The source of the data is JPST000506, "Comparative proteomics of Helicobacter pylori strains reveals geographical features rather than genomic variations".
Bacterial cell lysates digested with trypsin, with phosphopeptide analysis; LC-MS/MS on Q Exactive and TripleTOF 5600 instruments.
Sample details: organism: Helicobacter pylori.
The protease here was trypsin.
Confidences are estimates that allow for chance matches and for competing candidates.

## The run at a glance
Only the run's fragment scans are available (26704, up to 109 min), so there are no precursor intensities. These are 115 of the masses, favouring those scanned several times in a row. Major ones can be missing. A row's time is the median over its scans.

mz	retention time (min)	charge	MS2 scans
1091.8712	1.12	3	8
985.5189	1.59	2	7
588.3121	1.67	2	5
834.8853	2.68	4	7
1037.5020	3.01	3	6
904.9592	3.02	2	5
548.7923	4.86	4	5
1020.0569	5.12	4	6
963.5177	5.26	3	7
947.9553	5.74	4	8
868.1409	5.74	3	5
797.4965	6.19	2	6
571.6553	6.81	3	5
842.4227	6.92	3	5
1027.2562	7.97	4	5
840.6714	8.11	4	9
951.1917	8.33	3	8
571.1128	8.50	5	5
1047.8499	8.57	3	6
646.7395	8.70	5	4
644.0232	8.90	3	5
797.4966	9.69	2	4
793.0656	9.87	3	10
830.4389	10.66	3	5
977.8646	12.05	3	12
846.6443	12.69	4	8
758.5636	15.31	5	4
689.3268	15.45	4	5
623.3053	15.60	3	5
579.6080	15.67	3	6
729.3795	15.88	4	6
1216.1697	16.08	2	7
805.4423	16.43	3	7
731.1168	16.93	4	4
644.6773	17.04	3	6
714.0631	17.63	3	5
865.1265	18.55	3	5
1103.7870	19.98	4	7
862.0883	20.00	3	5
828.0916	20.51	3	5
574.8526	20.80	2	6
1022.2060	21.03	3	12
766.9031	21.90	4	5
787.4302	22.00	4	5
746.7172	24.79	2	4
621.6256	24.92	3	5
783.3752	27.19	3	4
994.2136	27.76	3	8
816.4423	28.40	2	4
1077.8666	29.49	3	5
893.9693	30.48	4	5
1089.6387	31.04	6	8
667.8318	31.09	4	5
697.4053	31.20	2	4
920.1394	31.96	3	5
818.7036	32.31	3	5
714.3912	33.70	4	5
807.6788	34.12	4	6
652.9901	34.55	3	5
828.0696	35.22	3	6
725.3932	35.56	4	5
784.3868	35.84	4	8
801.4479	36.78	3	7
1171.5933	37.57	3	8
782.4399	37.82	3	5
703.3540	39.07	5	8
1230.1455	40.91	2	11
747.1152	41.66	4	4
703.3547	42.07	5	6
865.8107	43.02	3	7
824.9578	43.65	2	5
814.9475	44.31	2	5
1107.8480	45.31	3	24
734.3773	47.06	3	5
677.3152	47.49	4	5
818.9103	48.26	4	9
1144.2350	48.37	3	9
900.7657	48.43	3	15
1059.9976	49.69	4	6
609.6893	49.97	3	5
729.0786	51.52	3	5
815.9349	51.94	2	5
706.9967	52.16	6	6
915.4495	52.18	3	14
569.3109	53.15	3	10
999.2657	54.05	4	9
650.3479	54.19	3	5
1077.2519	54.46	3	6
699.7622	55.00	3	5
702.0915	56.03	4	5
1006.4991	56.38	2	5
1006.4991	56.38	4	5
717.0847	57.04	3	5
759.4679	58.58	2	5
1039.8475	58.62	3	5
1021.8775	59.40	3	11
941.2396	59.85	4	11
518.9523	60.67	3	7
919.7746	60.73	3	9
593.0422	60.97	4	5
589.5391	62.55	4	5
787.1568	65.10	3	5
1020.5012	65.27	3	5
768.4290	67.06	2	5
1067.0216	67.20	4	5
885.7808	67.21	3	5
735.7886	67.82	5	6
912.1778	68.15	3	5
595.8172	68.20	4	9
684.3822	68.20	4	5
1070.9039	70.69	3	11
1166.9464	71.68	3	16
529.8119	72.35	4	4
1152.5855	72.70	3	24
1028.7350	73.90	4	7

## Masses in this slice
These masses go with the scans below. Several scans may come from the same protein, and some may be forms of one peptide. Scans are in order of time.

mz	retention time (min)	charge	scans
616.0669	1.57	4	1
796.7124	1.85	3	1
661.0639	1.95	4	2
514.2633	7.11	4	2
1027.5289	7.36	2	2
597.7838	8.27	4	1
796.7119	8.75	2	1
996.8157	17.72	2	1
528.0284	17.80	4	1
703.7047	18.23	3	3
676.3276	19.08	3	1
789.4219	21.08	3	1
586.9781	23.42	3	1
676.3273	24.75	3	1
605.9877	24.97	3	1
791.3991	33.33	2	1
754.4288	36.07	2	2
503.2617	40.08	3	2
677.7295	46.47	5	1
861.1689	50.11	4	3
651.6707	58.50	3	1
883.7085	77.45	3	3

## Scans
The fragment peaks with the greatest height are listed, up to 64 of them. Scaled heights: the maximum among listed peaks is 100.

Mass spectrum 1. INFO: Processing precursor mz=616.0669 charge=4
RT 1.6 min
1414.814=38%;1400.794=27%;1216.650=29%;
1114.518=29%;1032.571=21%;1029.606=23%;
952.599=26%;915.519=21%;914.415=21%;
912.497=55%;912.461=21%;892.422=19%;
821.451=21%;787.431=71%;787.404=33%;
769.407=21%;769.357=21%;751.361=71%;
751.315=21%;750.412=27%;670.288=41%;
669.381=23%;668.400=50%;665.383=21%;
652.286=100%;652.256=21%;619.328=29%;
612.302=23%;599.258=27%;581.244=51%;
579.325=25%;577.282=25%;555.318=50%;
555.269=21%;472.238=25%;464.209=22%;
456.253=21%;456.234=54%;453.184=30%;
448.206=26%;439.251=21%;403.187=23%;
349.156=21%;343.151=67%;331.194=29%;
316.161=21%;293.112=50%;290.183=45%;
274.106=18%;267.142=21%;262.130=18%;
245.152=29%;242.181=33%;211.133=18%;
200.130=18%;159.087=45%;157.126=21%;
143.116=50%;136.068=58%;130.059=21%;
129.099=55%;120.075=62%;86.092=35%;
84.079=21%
Fragment matches:
  652.286 b5-H2O
  751.361 b6-H2O
  787.431 y7
  129.099 y1-H2O
  581.244 b4-H2O
  670.288 b5
  453.184 b3-H2O
  1114.518 b9-H2O
  1216.650 y11
  599.258 b4
  1400.794 y13
  577.282 y5
  464.209 y4
  439.251 int. PLLD
  84.079 imm K-NH3
  665.383 y12^2
  769.357 b6
  769.407 y7-H2O
  914.415 b7-H2O
  915.519 y8
  262.130 y2
Likeliest peptide: EFH[+57.0215]QAVYEAITSLKPLLDSDK
Reliability: 0.40
Other candidates: [+57.0215]-EFHQAVYEAITSLKPLLDSDK, 0.25; E[+57.0215]FHQAVYEAITSLKPLLDSDK, 0.10
Localization is not certain.
Source protein: NADP-specific glutamate dehydrogenase (gdhA, Q9ZKD8), if the peptide is right

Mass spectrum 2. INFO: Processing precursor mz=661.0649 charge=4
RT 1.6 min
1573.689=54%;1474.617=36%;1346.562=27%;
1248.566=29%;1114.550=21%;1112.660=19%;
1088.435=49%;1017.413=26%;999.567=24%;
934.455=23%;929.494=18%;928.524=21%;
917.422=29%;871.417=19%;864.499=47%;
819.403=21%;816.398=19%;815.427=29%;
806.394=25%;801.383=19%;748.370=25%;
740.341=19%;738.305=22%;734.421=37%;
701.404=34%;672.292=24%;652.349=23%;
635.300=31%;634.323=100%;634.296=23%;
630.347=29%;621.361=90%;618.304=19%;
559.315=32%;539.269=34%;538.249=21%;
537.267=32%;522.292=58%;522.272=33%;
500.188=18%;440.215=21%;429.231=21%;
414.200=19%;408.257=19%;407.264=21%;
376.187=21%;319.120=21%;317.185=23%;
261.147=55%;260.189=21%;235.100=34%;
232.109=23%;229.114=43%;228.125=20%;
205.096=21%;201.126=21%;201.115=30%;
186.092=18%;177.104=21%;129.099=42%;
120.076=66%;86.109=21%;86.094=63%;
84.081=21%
Fragment matches:
  634.323 y6
  86.094 imm L/I
  261.147 y3
  537.267 y5
  917.422 y9-NH3
  672.292 b6
  934.455 y9
  819.403 y8
  84.081 imm K-NH3
  1114.550 b10
  801.383 y8-H2O
Likeliest peptide: AQNDDKLTIDFEGFIDNAPFEGGK
Reliability: 0.90
Source protein: Trigger factor (tig, P56420)

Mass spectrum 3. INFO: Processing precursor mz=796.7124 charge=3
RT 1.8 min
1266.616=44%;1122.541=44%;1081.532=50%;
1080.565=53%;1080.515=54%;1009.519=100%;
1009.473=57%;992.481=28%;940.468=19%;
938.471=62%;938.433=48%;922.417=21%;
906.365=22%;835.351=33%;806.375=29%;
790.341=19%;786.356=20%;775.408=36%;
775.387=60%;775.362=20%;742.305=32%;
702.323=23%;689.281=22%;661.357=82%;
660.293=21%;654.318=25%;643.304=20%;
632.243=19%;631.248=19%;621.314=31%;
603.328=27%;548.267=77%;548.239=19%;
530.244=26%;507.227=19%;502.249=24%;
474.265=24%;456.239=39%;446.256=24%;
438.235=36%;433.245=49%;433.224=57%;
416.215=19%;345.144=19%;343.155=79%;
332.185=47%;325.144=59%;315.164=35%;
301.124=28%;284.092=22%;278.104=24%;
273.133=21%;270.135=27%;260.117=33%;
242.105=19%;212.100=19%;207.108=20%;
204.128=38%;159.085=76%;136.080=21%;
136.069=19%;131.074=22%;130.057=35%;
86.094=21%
Fragment matches: -
Likeliest peptide: unidentified

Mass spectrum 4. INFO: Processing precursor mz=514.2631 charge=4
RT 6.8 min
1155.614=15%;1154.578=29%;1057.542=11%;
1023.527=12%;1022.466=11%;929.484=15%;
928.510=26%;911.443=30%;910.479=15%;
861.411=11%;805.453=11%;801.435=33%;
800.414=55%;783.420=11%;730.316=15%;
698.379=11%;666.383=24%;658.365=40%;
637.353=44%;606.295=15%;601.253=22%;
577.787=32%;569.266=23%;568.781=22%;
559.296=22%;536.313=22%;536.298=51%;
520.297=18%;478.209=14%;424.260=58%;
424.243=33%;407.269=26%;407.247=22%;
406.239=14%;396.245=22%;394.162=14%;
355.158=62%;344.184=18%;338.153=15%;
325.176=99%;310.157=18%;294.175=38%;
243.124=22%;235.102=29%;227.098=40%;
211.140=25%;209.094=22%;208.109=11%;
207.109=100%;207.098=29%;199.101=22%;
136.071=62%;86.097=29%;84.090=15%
Fragment matches:
  207.109 a2
  355.158 int. PEQ
  424.260 int. PLNV
  800.414 y6
  637.353 y5
  658.365 b6
  294.175 y2
  577.787 y9^2
  911.443 y7-NH3
  235.102 b2
  1154.578 y9
  86.097 imm L/I
  407.269 y3
  928.510 y7
  666.383 int. PLNVLE
  569.266 y9-NH3^2
  536.313 y4
  559.296 b5
  568.781 y9-H2O^2
  344.184 int. TEL
  910.479 y15^2
  394.162 int. YTE
  783.420 y6-NH3
  1057.542 y8
  208.109 a2 isotope
Likeliest peptide: AYPLNVLEPEQYTELFK
Reliability: 0.99
Source protein: Enoyl-ACP reductase (HGK51_02195, A0ABD7CBZ4)

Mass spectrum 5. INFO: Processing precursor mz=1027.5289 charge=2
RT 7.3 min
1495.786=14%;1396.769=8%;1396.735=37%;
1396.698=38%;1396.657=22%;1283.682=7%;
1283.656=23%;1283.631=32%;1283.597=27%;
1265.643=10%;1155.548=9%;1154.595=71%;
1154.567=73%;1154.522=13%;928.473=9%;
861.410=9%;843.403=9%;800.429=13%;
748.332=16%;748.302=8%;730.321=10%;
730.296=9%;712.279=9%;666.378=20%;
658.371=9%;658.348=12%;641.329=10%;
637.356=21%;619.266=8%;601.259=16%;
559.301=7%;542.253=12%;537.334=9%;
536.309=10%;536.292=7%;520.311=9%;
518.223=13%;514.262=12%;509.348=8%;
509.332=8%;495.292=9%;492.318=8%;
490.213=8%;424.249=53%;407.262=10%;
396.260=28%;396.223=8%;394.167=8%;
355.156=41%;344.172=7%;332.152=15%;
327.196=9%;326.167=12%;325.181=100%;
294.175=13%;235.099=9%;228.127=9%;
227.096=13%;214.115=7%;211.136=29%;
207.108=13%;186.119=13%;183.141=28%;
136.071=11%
Same neutral mass as scan 4, in a different charge state and at about the same time. The peaks in common include scan 4's b2, b5, y2, y3, y4, y5, y6 and y9.
Fragment matches:
  325.181 int. PLN
  1154.567 y9
  424.249 int. PLNV
  355.156 int. PEQ
  1396.698 y11
  1283.631 y10
  637.356 y5
  666.378 int. PLNVLE
  332.152 b3
  1495.786 y12
  207.108 a2
  518.223 int. PEQY
  294.175 y2
  800.429 y6
  658.348 b6
  542.253 b5-NH3
  407.262 y3
  641.329 b6-NH3
  1265.643 y10-H2O
  536.309 y4
  327.196 int. LNV
  928.473 y7
  235.099 b2
  537.334 int. PLNVL
  619.266 int. PEQYT
  748.302 int. PEQYTE
  559.301 b5
Likeliest peptide: AYPLNVLEPEQYTELFK
Reliability: 0.99
Source protein: Enoyl-ACP reductase (HGK51_02195, A0ABD7CBZ4)

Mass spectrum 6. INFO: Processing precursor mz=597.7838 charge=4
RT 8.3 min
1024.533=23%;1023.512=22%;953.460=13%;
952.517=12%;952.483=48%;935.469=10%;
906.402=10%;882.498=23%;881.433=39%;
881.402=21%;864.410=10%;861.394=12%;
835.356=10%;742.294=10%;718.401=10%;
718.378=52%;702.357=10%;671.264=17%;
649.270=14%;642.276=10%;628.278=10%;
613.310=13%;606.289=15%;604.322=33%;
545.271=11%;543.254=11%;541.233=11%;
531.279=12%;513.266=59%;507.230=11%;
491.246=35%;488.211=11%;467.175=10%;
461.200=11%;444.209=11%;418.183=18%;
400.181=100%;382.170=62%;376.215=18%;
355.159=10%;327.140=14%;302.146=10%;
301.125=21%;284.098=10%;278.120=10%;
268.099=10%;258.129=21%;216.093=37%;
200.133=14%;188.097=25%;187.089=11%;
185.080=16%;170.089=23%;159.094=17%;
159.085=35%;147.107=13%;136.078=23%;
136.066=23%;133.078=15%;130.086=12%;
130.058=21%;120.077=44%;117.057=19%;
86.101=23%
Fragment matches:
  400.181 b4-H2O
  513.266 b5-H2O
  718.378 y6
  952.483 y8
  881.433 y7
  216.093 b2
  491.246 y4
  604.322 y5
  188.097 a2
  136.078 imm Y
  1023.512 y9
  301.125 int. WN
  418.183 b4
  376.215 y3
  159.094 imm W
  147.107 y1
  531.279 b5
  130.086 y1-NH3
  861.394 b9-H2O
  444.209 int. NLDT
  864.410 y7-NH3
  935.469 y8-NH3
Likeliest peptide: [+57.0215]-SATTLFGSGWNWAAYNLDTQK
Reliability: 0.70
Source protein: Superoxide dismutase [Fe] (sodB, P43312), if the peptide is right

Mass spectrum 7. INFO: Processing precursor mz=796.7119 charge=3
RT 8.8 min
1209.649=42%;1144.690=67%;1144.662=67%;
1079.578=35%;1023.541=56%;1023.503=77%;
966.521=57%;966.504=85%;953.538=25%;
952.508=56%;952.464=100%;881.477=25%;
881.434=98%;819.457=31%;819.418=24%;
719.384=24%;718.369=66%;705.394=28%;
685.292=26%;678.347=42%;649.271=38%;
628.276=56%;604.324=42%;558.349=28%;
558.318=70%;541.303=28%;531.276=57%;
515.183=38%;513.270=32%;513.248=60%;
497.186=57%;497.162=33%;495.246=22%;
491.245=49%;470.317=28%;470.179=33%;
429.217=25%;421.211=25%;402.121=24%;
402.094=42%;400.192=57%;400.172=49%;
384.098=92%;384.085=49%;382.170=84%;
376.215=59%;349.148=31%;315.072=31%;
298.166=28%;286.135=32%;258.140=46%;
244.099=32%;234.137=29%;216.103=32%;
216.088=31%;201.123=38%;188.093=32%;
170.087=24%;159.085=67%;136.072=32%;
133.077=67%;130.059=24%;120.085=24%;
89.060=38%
Fragment matches:
  952.464 y8
  881.434 y7
  1023.503 y9
  718.369 y6
  376.215 y3
  531.276 b5
  491.245 y4
  258.140 y2-NH3
  678.347 b6
  604.324 y5
  513.270 b5-H2O
  216.103 b2
  349.148 int. AYN
  719.384 y6 isotope
Likeliest peptide: [+57.0215]-SATTLFGSGWNWAAYNLDTQK
Reliability: 0.65
Source protein: Superoxide dismutase [Fe] (sodB, P43312), if the peptide is right

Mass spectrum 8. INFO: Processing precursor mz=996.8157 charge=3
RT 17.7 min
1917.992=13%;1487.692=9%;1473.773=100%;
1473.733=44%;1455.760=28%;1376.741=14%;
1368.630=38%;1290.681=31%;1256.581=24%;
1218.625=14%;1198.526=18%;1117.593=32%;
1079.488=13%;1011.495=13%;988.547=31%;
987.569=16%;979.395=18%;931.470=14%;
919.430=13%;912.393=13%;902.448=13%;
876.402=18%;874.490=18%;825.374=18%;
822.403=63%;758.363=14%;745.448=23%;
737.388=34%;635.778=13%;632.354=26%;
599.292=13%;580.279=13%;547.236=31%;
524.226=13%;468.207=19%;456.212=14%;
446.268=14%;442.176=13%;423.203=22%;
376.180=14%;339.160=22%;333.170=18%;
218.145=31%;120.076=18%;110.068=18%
Fragment matches:
  822.403 b8
  1473.733 y14
  1368.630 b13
  737.388 y14^2
  1117.593 y10
  218.145 y2
  547.236 int. PC[+57.0215]FAA
  988.547 y9
  1455.760 y14-H2O
  632.354 y6
  745.448 y7
  110.068 imm H
  333.170 y3
  874.490 y8
  758.363 b14^2
  1218.625 y11
  1376.741 y13
  446.268 y4
  902.448 b9-NH3
  919.430 b9
  1079.488 b10
Likeliest peptide: GGN[+0.9840]AVWHVPC[+57.0215]FAAFPSATENELSVLDAK
Reliability: 0.90
Source protein: a variant or close relative of NADP-specific glutamate dehydrogenase (gdhA, Q9ZKD8)

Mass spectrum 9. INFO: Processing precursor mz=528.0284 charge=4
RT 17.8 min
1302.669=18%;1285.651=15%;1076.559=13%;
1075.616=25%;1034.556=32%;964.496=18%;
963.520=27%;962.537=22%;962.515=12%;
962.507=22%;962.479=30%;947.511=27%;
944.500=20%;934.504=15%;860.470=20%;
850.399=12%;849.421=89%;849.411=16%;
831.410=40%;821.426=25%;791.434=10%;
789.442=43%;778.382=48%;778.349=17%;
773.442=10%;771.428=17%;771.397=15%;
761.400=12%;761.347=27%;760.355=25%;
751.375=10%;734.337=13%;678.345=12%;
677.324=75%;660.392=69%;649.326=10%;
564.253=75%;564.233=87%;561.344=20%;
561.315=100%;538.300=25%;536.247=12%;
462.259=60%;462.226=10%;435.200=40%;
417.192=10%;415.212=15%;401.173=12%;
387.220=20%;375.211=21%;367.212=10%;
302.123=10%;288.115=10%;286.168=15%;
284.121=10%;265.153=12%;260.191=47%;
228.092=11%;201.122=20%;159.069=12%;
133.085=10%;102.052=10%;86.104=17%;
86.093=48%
Fragment matches:
  561.315 y5
  564.233 b4
  677.324 b5
  660.392 y6
  462.259 y4
  86.093 imm L/I
  778.382 b6
  260.191 y2
  789.442 y7
  435.200 b3
  831.410 b7-H2O
  1034.556 y10
  761.347 b6-NH3
  947.511 y9
  963.520 b8 isotope
  1075.616 b9
  821.426 a7
  760.355 b6-H2O
  538.300 b9^2
  962.507 b8
  375.211 y3
  860.470 y8
  201.122 int. LS
  944.500 b8-H2O
  1302.669 b12-H2O
  771.428 y7-H2O
  849.411 b7
  934.504 a8
  536.247 a4
  773.442 y15^2
  288.115 int. SAE
  417.192 b3-H2O
  649.326 a5
Likeliest peptide: RYDELTALLSSAEVVSDIK
Reliability: 0.99
Source protein: Peptide chain release factor 1 (prfA, P55998)

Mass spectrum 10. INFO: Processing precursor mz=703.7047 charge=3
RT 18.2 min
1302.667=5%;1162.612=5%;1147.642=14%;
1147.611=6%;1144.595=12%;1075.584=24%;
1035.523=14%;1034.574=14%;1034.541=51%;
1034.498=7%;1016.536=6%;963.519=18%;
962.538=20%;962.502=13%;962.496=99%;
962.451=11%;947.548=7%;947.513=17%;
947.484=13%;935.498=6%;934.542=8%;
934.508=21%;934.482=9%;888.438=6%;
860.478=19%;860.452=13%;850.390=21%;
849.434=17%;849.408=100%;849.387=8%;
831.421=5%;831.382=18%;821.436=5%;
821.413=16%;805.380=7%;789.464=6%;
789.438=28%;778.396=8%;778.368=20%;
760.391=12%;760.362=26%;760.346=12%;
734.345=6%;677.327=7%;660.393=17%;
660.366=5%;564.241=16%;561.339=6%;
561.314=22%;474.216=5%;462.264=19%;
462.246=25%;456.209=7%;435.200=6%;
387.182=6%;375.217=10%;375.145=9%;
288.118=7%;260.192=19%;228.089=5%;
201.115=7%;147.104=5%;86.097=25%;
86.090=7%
The same neutral mass as scan 9, at another charge and at about the same time. Shared peaks include scan 9's y3, y4, y5, y6, y7, y8, y9 and y10.
Fragment matches:
  849.408 b7
  962.496 b8
  1034.541 y10
  789.438 y7
  760.362 b6-H2O
  86.097 imm L/I
  1075.584 b9
  561.314 y5
  934.508 a8
  778.368 b6
  462.264 y4
  860.478 y8
  260.192 y2
  831.382 b7-H2O
  660.393 y6
  947.513 y9
  821.413 a7
  564.241 b4
  1144.595 b10-H2O
  375.217 y3
  288.118 int. SAE
  677.327 b5
  1147.611 y11
  435.200 b3
  1016.536 y10-H2O
  935.498 a8 isotope
  387.182 int. SAEV
  1162.612 b10
  1302.667 b12-H2O
Likeliest peptide: RYDELTALLSSAEVVSDIK
Reliability: 0.99
Source protein: Peptide chain release factor 1 (prfA, P55998)

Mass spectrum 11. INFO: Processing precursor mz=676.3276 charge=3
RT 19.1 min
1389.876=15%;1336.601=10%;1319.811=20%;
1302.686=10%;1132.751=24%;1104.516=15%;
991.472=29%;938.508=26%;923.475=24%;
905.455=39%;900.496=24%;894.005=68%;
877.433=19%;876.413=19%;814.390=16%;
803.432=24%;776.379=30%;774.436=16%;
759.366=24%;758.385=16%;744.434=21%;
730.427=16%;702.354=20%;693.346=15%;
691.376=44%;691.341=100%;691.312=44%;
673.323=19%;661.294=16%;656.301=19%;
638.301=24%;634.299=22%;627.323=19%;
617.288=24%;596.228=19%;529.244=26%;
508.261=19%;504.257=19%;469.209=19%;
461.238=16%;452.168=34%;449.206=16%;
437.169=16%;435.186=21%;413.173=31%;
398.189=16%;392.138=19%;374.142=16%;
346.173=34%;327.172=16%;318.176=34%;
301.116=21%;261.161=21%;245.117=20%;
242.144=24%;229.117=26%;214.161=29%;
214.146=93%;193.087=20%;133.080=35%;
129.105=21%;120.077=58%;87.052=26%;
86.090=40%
Fragment matches:
  691.341 y6
  905.455 b8-H2O
  318.176 int. GFI
  346.173 y6^2
  776.379 b7
  991.472 y9
  617.288 y11-H2O^2
  923.475 b8
  129.105 y1-H2O
  261.161 y3
  301.116 int. DNA
  392.138 int. DFE
  673.323 y6-H2O
  876.413 y8
  758.385 b7-H2O
  1104.516 y10
  1336.601 b12
Likeliest peptide: LTIDFEGFIDNAPFE[+57.0215]GGK
Reliability: 0.20
Other candidates: LTIDFEGFIDNAPFEGGK[+57.0215], 0.15
Localization is not certain.
Source protein: Trigger factor (tig, P56420), if the peptide is right

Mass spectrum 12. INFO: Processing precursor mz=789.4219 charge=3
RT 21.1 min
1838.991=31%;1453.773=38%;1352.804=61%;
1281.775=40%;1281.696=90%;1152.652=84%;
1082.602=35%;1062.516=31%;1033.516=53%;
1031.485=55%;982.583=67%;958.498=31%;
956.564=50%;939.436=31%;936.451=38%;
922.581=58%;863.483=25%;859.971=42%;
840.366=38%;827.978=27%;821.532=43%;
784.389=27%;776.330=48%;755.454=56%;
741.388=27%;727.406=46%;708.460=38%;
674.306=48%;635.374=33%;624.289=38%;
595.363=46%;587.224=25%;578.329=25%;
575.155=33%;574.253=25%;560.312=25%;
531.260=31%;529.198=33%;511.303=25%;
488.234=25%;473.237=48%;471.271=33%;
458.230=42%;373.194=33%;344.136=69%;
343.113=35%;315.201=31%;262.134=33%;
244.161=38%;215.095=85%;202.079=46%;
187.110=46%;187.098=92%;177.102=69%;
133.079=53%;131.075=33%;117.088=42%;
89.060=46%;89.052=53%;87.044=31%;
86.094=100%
Fragment matches:
  86.094 imm L/I
  1281.696 y10
  215.095 b2
  1152.652 y9
  344.136 b3
  1352.804 y11
  922.581 y7
  1031.485 b19-NH3^2
  187.110 a2
  595.363 y4
  727.406 y12^2
  821.532 y6
  708.460 y5
  1453.773 y12
  1838.991 y16
  578.329 y4-NH3
Likeliest peptide: DVEIAAINSTAETETLLH[+57.0215]LIR
Reliability: 0.70
Source protein: a variant or close relative of Type I glyceraldehyde-3-phosphate dehydrogenase (gap, A0A7K1NZP3), if the peptide is right

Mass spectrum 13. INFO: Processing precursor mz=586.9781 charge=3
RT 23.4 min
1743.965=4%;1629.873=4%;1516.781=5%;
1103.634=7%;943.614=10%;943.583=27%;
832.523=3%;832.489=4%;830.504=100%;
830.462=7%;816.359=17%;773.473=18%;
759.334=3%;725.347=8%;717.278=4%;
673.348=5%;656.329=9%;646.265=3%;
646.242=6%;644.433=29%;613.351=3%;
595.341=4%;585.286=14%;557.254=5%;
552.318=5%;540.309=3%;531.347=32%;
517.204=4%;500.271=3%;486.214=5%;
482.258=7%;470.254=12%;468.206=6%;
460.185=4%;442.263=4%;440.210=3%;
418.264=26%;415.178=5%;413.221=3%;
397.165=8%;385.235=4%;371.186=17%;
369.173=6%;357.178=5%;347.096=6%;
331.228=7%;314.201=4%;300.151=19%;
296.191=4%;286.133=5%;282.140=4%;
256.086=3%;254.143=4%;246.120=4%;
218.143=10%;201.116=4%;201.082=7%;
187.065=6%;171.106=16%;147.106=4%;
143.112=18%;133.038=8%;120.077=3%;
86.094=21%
Fragment matches:
  830.504 y8
  531.347 y5
  644.433 y6
  943.583 y9
  418.264 y4
  86.094 imm L/I
  300.151 b3
  773.473 y7
  143.112 a2
  816.359 b8
  371.186 b4
  171.106 b2
  585.286 b6
  470.254 b5
  218.143 y2
  656.329 b7
  331.228 y3
  201.082 int. EA
  1103.634 y10
  347.096 int. DAC[+57.0215]
  357.178 int. AVDA
  286.133 int. AVD
  415.178 int. EAVD
  552.318 y10^2
  460.185 int. DAC[+57.0215]L
  282.140 b3-H2O
  201.116 y2-NH3
  442.263 a5
  314.201 y3-NH3
Likeliest peptide: AVEAVDAC[+57.0215]LGEILSLAK
Reliability: 0.99
Source protein: 2,3-bisphosphoglycerate-independent phosphoglycerate mutase (gpmI, Q9ZKM7)

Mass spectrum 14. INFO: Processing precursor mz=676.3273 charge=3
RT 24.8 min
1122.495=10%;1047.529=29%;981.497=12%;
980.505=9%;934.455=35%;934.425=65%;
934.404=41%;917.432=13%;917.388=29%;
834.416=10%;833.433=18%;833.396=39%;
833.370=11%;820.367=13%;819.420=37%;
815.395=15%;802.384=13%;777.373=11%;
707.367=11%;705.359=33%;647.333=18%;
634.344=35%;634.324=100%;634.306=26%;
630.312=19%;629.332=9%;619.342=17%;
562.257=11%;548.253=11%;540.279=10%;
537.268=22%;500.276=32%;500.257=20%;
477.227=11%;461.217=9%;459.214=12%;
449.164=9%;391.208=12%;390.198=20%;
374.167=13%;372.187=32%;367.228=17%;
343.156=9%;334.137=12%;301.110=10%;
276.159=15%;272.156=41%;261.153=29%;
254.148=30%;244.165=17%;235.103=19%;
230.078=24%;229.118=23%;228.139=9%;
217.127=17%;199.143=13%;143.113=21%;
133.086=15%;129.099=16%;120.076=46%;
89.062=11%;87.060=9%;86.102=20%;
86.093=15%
Against scan 2, this peptide measures about 614.27 Da lighter. The peaks in common include that scan's y3, y5, y6 and y8. Moved by the same mass: that scan's b10 to 500.276 (b4 here).
Fragment matches:
  634.324 y6
  934.425 y9
  272.156 b2
  833.396 b7
  819.420 y8
  705.359 y7
  500.276 b4
  372.187 y4-H2O
  254.148 b2-H2O
  1047.529 y10
  261.153 y3
  917.388 y9-NH3
  230.078 int. DN
  229.118 int. ID
  537.268 y5
  143.113 a1
  390.198 y4
  647.333 b5
  619.342 a5
  244.165 a2
  367.228 b3-H2O
  129.099 y1-H2O
  815.395 b7-H2O
  374.167 int. PFE
  802.384 y8-NH3
  334.137 int. FEG
  459.214 y9-NH3^2
  548.253 y15^3
  301.110 int. DNA
  629.332 b5-H2O
  980.505 b8
  449.164 int. DFEG
Likeliest peptide: [+57.0215]-LTIDFEGFIDNAPFEGGK
Reliability: 0.70
Source protein: Trigger factor (tig, P56420), if the peptide is right

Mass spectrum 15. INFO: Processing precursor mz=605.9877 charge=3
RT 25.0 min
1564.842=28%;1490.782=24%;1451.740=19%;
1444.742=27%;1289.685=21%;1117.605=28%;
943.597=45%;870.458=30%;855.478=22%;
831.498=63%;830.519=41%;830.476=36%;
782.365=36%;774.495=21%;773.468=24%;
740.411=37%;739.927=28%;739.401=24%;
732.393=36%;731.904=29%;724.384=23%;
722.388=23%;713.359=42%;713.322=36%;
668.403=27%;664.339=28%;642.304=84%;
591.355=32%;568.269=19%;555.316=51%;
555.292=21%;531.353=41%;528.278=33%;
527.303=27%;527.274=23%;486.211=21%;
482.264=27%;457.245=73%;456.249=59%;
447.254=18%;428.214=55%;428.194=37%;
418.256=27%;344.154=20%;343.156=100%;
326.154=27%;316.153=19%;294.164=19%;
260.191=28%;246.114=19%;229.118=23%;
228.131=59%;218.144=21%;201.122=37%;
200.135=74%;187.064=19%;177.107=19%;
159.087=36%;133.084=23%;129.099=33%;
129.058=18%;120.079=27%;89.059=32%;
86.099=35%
Against scan 13, the neutral mass is about 57.03 Da heavier. Recurring here: scan 13's y2, y4, y5, y7, y8 and y9. Moved by the same mass: that scan's b2 to 228.131, b4 to 428.214, b5 to 527.274, b6 to 642.304, b7 to 713.359.
Fragment matches:
  642.304 b6
  200.135 a2
  228.131 b2
  428.214 b4
  943.597 y9
  713.359 b7
  830.519 y8
  531.353 y5
  201.122 y2-NH3
  86.099 imm L/I
  129.099 y1-H2O
  418.256 y4
  773.468 y7
  527.274 b5
  218.144 y2
  1289.685 y12
Likeliest peptide: [+57.0215]-AVEAVDAC[+57.0215]LGEILSLAK
Reliability: 0.70
Source protein: 2,3-bisphosphoglycerate-independent phosphoglycerate mutase (gpmI, Q9ZKM7), if the peptide is right

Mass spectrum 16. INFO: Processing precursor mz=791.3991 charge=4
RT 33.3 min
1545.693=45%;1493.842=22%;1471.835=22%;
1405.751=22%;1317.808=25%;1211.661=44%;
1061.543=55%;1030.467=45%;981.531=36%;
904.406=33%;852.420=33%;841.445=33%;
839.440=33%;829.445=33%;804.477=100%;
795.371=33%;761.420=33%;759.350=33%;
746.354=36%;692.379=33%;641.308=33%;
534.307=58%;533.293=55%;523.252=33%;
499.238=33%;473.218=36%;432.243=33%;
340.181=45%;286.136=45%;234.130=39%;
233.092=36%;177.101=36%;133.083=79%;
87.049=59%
Fragment matches: -
Likeliest peptide: no reliable match

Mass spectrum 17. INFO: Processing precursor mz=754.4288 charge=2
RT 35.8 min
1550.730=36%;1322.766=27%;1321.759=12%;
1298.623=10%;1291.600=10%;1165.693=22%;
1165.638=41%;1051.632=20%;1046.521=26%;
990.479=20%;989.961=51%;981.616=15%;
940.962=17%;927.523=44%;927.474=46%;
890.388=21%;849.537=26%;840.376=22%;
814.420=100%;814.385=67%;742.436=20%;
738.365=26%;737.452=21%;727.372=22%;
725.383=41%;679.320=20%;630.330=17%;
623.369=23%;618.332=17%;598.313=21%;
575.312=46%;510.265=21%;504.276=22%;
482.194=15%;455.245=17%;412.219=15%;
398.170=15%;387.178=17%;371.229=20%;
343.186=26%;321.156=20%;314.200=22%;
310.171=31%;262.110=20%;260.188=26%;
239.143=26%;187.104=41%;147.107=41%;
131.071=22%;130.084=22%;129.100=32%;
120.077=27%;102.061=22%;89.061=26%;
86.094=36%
Fragment matches:
  147.107 y1
  1165.638 y10
  187.104 b2
  86.094 imm L/I
  129.100 y1-H2O
  310.171 y2
  343.186 b4
  849.537 y7
  623.369 y5
  130.084 y1-NH3
  314.200 int. ILS
  510.265 b6-H2O
  1051.632 y9
  1321.759 y12
Likeliest peptide: SVGVNAMILSLLYK
Reliability: 0.99
Source protein: DNA translocase FtsK (ftsK, O25722)

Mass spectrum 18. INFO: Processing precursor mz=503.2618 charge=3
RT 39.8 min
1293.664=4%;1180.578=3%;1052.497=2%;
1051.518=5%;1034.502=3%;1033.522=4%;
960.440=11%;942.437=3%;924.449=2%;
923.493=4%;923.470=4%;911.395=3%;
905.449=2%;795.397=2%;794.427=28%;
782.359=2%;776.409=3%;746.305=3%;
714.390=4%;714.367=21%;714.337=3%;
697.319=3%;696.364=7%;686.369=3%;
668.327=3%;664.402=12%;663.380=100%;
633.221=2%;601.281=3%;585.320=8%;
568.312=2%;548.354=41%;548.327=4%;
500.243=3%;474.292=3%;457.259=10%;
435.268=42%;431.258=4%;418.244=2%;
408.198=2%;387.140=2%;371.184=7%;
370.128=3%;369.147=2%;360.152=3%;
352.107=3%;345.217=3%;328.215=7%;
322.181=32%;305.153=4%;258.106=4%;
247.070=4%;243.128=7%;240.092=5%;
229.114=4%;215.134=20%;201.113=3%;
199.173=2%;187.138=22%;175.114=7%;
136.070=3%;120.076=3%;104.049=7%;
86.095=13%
Fragment matches:
  663.380 y5
  435.268 y3
  548.354 y4
  322.181 y2
  794.427 y6
  187.138 a2
  714.367 b6
  215.134 b2
  86.095 imm L/I
  960.440 b8
  457.259 b4
  585.320 b5
  328.215 b3
  696.364 b6-H2O
  243.128 int. IE
  175.114 y1
  1051.518 y8
  240.092 int. EQ-H2O
  305.153 y2-NH3
  258.106 int. EQ
  247.070 int. MD
  1293.664 y10
  229.114 int. DL
  923.470 y7
  1033.522 y8-H2O
  942.437 b8-H2O
  1034.502 y8-NH3
  360.152 int. MDL
  686.369 a6
  697.319 b6-NH3
  1180.578 y9
  776.409 y6-H2O
  568.312 b5-NH3
  905.449 y7-H2O
  418.244 y3-NH3
Likeliest peptide: TIIEQEMDLLFR
Reliability: 0.99
Source protein: Trigger factor (tig, P56420)

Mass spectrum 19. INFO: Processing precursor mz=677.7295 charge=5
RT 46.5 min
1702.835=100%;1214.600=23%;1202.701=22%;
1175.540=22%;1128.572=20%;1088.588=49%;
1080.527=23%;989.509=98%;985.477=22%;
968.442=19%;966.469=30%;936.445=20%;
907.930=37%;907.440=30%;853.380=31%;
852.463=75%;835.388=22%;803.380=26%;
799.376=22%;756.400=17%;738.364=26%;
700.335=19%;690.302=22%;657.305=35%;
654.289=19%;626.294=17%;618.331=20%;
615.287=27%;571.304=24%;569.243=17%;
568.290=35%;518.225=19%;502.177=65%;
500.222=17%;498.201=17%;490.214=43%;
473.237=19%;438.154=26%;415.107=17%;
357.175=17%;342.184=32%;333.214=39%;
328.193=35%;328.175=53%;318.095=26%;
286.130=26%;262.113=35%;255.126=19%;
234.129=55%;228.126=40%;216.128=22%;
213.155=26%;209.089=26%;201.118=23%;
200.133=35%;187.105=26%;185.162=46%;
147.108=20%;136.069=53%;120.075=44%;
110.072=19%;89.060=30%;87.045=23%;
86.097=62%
Fragment matches:
  1702.835 y16
  86.097 imm L/I
  185.162 a2
  333.214 y3
  907.930 y17-NH3^2
  328.193 b3
  568.290 y16^3
  342.184 int. NLN
  853.380 b8
  907.440 y17-H2O^2
  966.469 b9
  615.287 b6-H2O
  213.155 b2
  803.380 y15^2
  1080.527 b10
  835.388 b8-H2O
  216.128 y2-H2O
  690.302 b7
  1175.540 b11-H2O
  147.108 y1
  110.072 imm H
  473.237 int. FVEP
Likeliest peptide: VIDMSSGYLNLNFVEPSSEDIVHSFGVDVSK
Reliability: 0.90
Source protein: a variant or close relative of Neuraminyllactose-binding hemagglutinin (HPATCC43504_01196, A0AAD1G3T1)

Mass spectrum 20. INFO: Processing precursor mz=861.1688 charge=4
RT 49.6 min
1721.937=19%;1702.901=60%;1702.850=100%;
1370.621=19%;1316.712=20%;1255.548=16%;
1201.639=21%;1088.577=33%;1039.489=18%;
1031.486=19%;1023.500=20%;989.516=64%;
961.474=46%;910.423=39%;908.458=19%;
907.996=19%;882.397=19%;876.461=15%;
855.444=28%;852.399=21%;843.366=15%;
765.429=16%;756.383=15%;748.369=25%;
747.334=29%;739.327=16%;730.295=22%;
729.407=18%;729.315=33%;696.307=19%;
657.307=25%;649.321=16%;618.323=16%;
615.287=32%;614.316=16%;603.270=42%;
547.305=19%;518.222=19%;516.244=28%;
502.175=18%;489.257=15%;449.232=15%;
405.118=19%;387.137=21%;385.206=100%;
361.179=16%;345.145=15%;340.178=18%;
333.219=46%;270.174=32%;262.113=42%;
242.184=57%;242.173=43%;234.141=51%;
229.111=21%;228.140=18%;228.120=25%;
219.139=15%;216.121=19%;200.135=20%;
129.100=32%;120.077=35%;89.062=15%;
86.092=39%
Fragment matches:
  1702.850 y16
  385.206 b3
  242.184 a2
  234.141 y2
  333.219 y3
  603.270 b5
  910.423 b8
  729.315 b7-H2O
  129.100 a1
  270.174 b2
  747.334 b7
  516.244 b4
  1023.500 b9
  547.305 y5
  882.397 a8
  1039.489 y19^2
  361.179 int. NFV
  843.366 y16-NH3^2
Likeliest peptide: [+57.0215]-VIDMSSGYLNLNFVEPSSEDIVHSFGVDVSK
Reliability: 0.40
Source protein: a variant or close relative of Neuraminyllactose-binding hemagglutinin (HPATCC43504_01196, A0AAD1G3T1), if the peptide is right

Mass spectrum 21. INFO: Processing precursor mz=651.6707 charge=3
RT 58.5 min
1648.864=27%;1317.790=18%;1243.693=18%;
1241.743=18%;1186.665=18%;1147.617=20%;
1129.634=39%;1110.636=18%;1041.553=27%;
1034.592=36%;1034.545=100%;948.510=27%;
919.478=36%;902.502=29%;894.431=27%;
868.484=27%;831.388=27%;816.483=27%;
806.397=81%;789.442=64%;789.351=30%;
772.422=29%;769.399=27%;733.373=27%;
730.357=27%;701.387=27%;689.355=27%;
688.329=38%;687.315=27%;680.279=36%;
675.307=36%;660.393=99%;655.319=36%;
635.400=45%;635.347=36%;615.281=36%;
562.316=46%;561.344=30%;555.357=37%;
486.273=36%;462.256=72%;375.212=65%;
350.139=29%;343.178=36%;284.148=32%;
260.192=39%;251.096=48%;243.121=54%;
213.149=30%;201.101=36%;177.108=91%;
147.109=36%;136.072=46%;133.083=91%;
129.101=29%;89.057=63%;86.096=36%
Relative to scan 9, this peptide measures about 156.09 Da lighter. The peaks in common include that scan's y2, y3, y4, y6, y7 and y10. Moved by the same mass: scan 9's b8 to 806.397 (b7 here).
Fragment matches:
  1034.545 y10
  660.393 y6
  806.397 b7
  462.256 y4
  375.212 y3
  789.442 y7
  251.096 a2
  136.072 a1
  260.192 y2
  1129.634 y11-H2O
  86.096 imm L/I
  675.307 b6-H2O
  147.109 y1
  919.478 b8
  561.344 y5
  129.101 y1-H2O
  772.422 y7-NH3
  1147.617 y11
  1243.693 y12-NH3
Likeliest peptide: YDELTALLSSAEVVSDIK
Reliability: 0.99
Source protein: Peptide chain release factor 1 (prfA, P55998)

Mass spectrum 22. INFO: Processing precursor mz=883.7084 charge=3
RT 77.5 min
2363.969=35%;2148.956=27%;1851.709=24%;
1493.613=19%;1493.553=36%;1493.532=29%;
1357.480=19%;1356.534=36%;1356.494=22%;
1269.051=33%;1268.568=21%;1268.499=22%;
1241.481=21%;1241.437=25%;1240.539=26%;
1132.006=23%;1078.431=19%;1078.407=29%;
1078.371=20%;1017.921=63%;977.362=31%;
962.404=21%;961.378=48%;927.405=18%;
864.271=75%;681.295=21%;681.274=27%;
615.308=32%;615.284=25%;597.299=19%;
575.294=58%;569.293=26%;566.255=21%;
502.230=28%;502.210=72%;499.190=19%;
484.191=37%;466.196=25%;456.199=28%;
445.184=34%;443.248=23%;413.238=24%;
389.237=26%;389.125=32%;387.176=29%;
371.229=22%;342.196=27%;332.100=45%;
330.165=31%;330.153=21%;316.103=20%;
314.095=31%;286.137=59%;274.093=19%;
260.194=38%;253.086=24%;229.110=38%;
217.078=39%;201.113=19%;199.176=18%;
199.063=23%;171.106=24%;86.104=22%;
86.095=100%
Fragment matches:
  86.095 imm L/I
  286.137 b3
  2363.969 y20
  387.176 b4
  171.106 b2
  1132.006 y19^2
Likeliest peptide: GLDTAVDMEDFFDEVLDDEAM[+15.9949]QK
Reliability: 0.45
Other candidates: GLDTAVDM[+15.9949]EDFFDEVLDDEAMQK, 0.10
Localization is not certain.
Source protein: HrgA protein (hrgA, Q84I35), if the peptide is right

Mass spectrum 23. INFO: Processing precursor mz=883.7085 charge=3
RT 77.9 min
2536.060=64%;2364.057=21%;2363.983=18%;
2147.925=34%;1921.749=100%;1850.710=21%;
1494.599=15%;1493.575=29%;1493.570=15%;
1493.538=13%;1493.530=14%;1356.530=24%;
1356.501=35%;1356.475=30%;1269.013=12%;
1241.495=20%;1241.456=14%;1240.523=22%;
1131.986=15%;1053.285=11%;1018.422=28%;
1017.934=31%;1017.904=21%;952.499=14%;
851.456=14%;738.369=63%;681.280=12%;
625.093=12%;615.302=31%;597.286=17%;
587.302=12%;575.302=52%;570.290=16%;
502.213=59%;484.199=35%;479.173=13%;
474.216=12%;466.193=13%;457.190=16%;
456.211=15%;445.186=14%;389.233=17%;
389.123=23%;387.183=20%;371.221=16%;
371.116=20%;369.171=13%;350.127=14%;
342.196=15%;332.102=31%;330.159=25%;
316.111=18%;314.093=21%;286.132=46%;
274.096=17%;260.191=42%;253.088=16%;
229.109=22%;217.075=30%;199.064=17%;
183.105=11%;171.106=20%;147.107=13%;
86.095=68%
Fragment matches:
  86.095 imm L/I
  286.132 b3
  387.183 b4
  2363.983 y20
  1131.986 y19^2
  369.171 b4-H2O
Likeliest peptide: GLDTAVDM[+15.9949]EDFFDEVLDDEAMQK
Reliability: 0.35
Other candidates: GLDTAVDMEDFFDEVLDDEAM[+15.9949]QK, 0.20
Localization is not certain.
Source protein: HrgA protein (hrgA, Q84I35), if the peptide is right

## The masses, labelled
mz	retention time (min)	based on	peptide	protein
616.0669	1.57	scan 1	EFH[+57.0215]QAVYEAITSLKPLLDSDK (only a guess)	gdhA, if the peptide is right
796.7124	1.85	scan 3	unknown	-
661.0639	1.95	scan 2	AQNDDKLTIDFEGFIDNAPFEGGK	tig
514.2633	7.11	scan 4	AYPLNVLEPEQYTELFK	Enoyl-ACP reductase (A0ABD7CBZ4)
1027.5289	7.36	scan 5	AYPLNVLEPEQYTELFK	Enoyl-ACP reductase (A0ABD7CBZ4)
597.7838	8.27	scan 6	[+57.0215]-SATTLFGSGWNWAAYNLDTQK (uncertain)	sodB, if the peptide is right
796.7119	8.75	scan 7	[+57.0215]-SATTLFGSGWNWAAYNLDTQK (uncertain)	sodB, if the peptide is right
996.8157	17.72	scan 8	GGN[+0.9840]AVWHVPC[+57.0215]FAAFPSATENELSVLDAK	a variant or close relative of gdhA
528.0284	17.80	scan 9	RYDELTALLSSAEVVSDIK	prfA
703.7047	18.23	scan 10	RYDELTALLSSAEVVSDIK	prfA
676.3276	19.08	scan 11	LTIDFEGFIDNAPFE[+57.0215]GGK (only a guess)	tig, if the peptide is right
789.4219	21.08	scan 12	DVEIAAINSTAETETLLH[+57.0215]LIR (uncertain)	a variant or close relative of gap, if the peptide is right
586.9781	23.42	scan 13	AVEAVDAC[+57.0215]LGEILSLAK	gpmI
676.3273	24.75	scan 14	[+57.0215]-LTIDFEGFIDNAPFEGGK (uncertain)	tig, if the peptide is right
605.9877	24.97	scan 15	[+57.0215]-AVEAVDAC[+57.0215]LGEILSLAK (uncertain)	gpmI, if the peptide is right
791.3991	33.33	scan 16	unknown	-
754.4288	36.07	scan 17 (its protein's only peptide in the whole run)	SVGVNAMILSLLYK	ftsK (rests on one peptide)
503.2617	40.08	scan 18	TIIEQEMDLLFR	tig
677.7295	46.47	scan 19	VIDMSSGYLNLNFVEPSSEDIVHSFGVDVSK	a variant or close relative of Neuraminyllactose-binding hemagglutinin (A0AAD1G3T1)
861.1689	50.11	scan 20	[+57.0215]-VIDMSSGYLNLNFVEPSSEDIVHSFGVDVSK (only a guess)	a variant or close relative of Neuraminyllactose-binding hemagglutinin (A0AAD1G3T1), if the peptide is right
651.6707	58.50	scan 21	YDELTALLSSAEVVSDIK	prfA
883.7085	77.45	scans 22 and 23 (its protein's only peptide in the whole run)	GLDTAVDMEDFFDEVLDDEAM[+15.9949]QK (only a guess)	hrgA, if the peptide is right (rests on one peptide)

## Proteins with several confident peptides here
- Scans 2 and 18: 2 peptides of Trigger factor (tig, P56420). These scans cover residues 162-185 and 312-323 of its 451 residues. Scans 11 and 14 may belong here too.
- Scans 9, 10 and 21: 2 peptides of Peptide chain release factor 1 (prfA, P55998). These scans cover residues 14-32 of its 352 residues.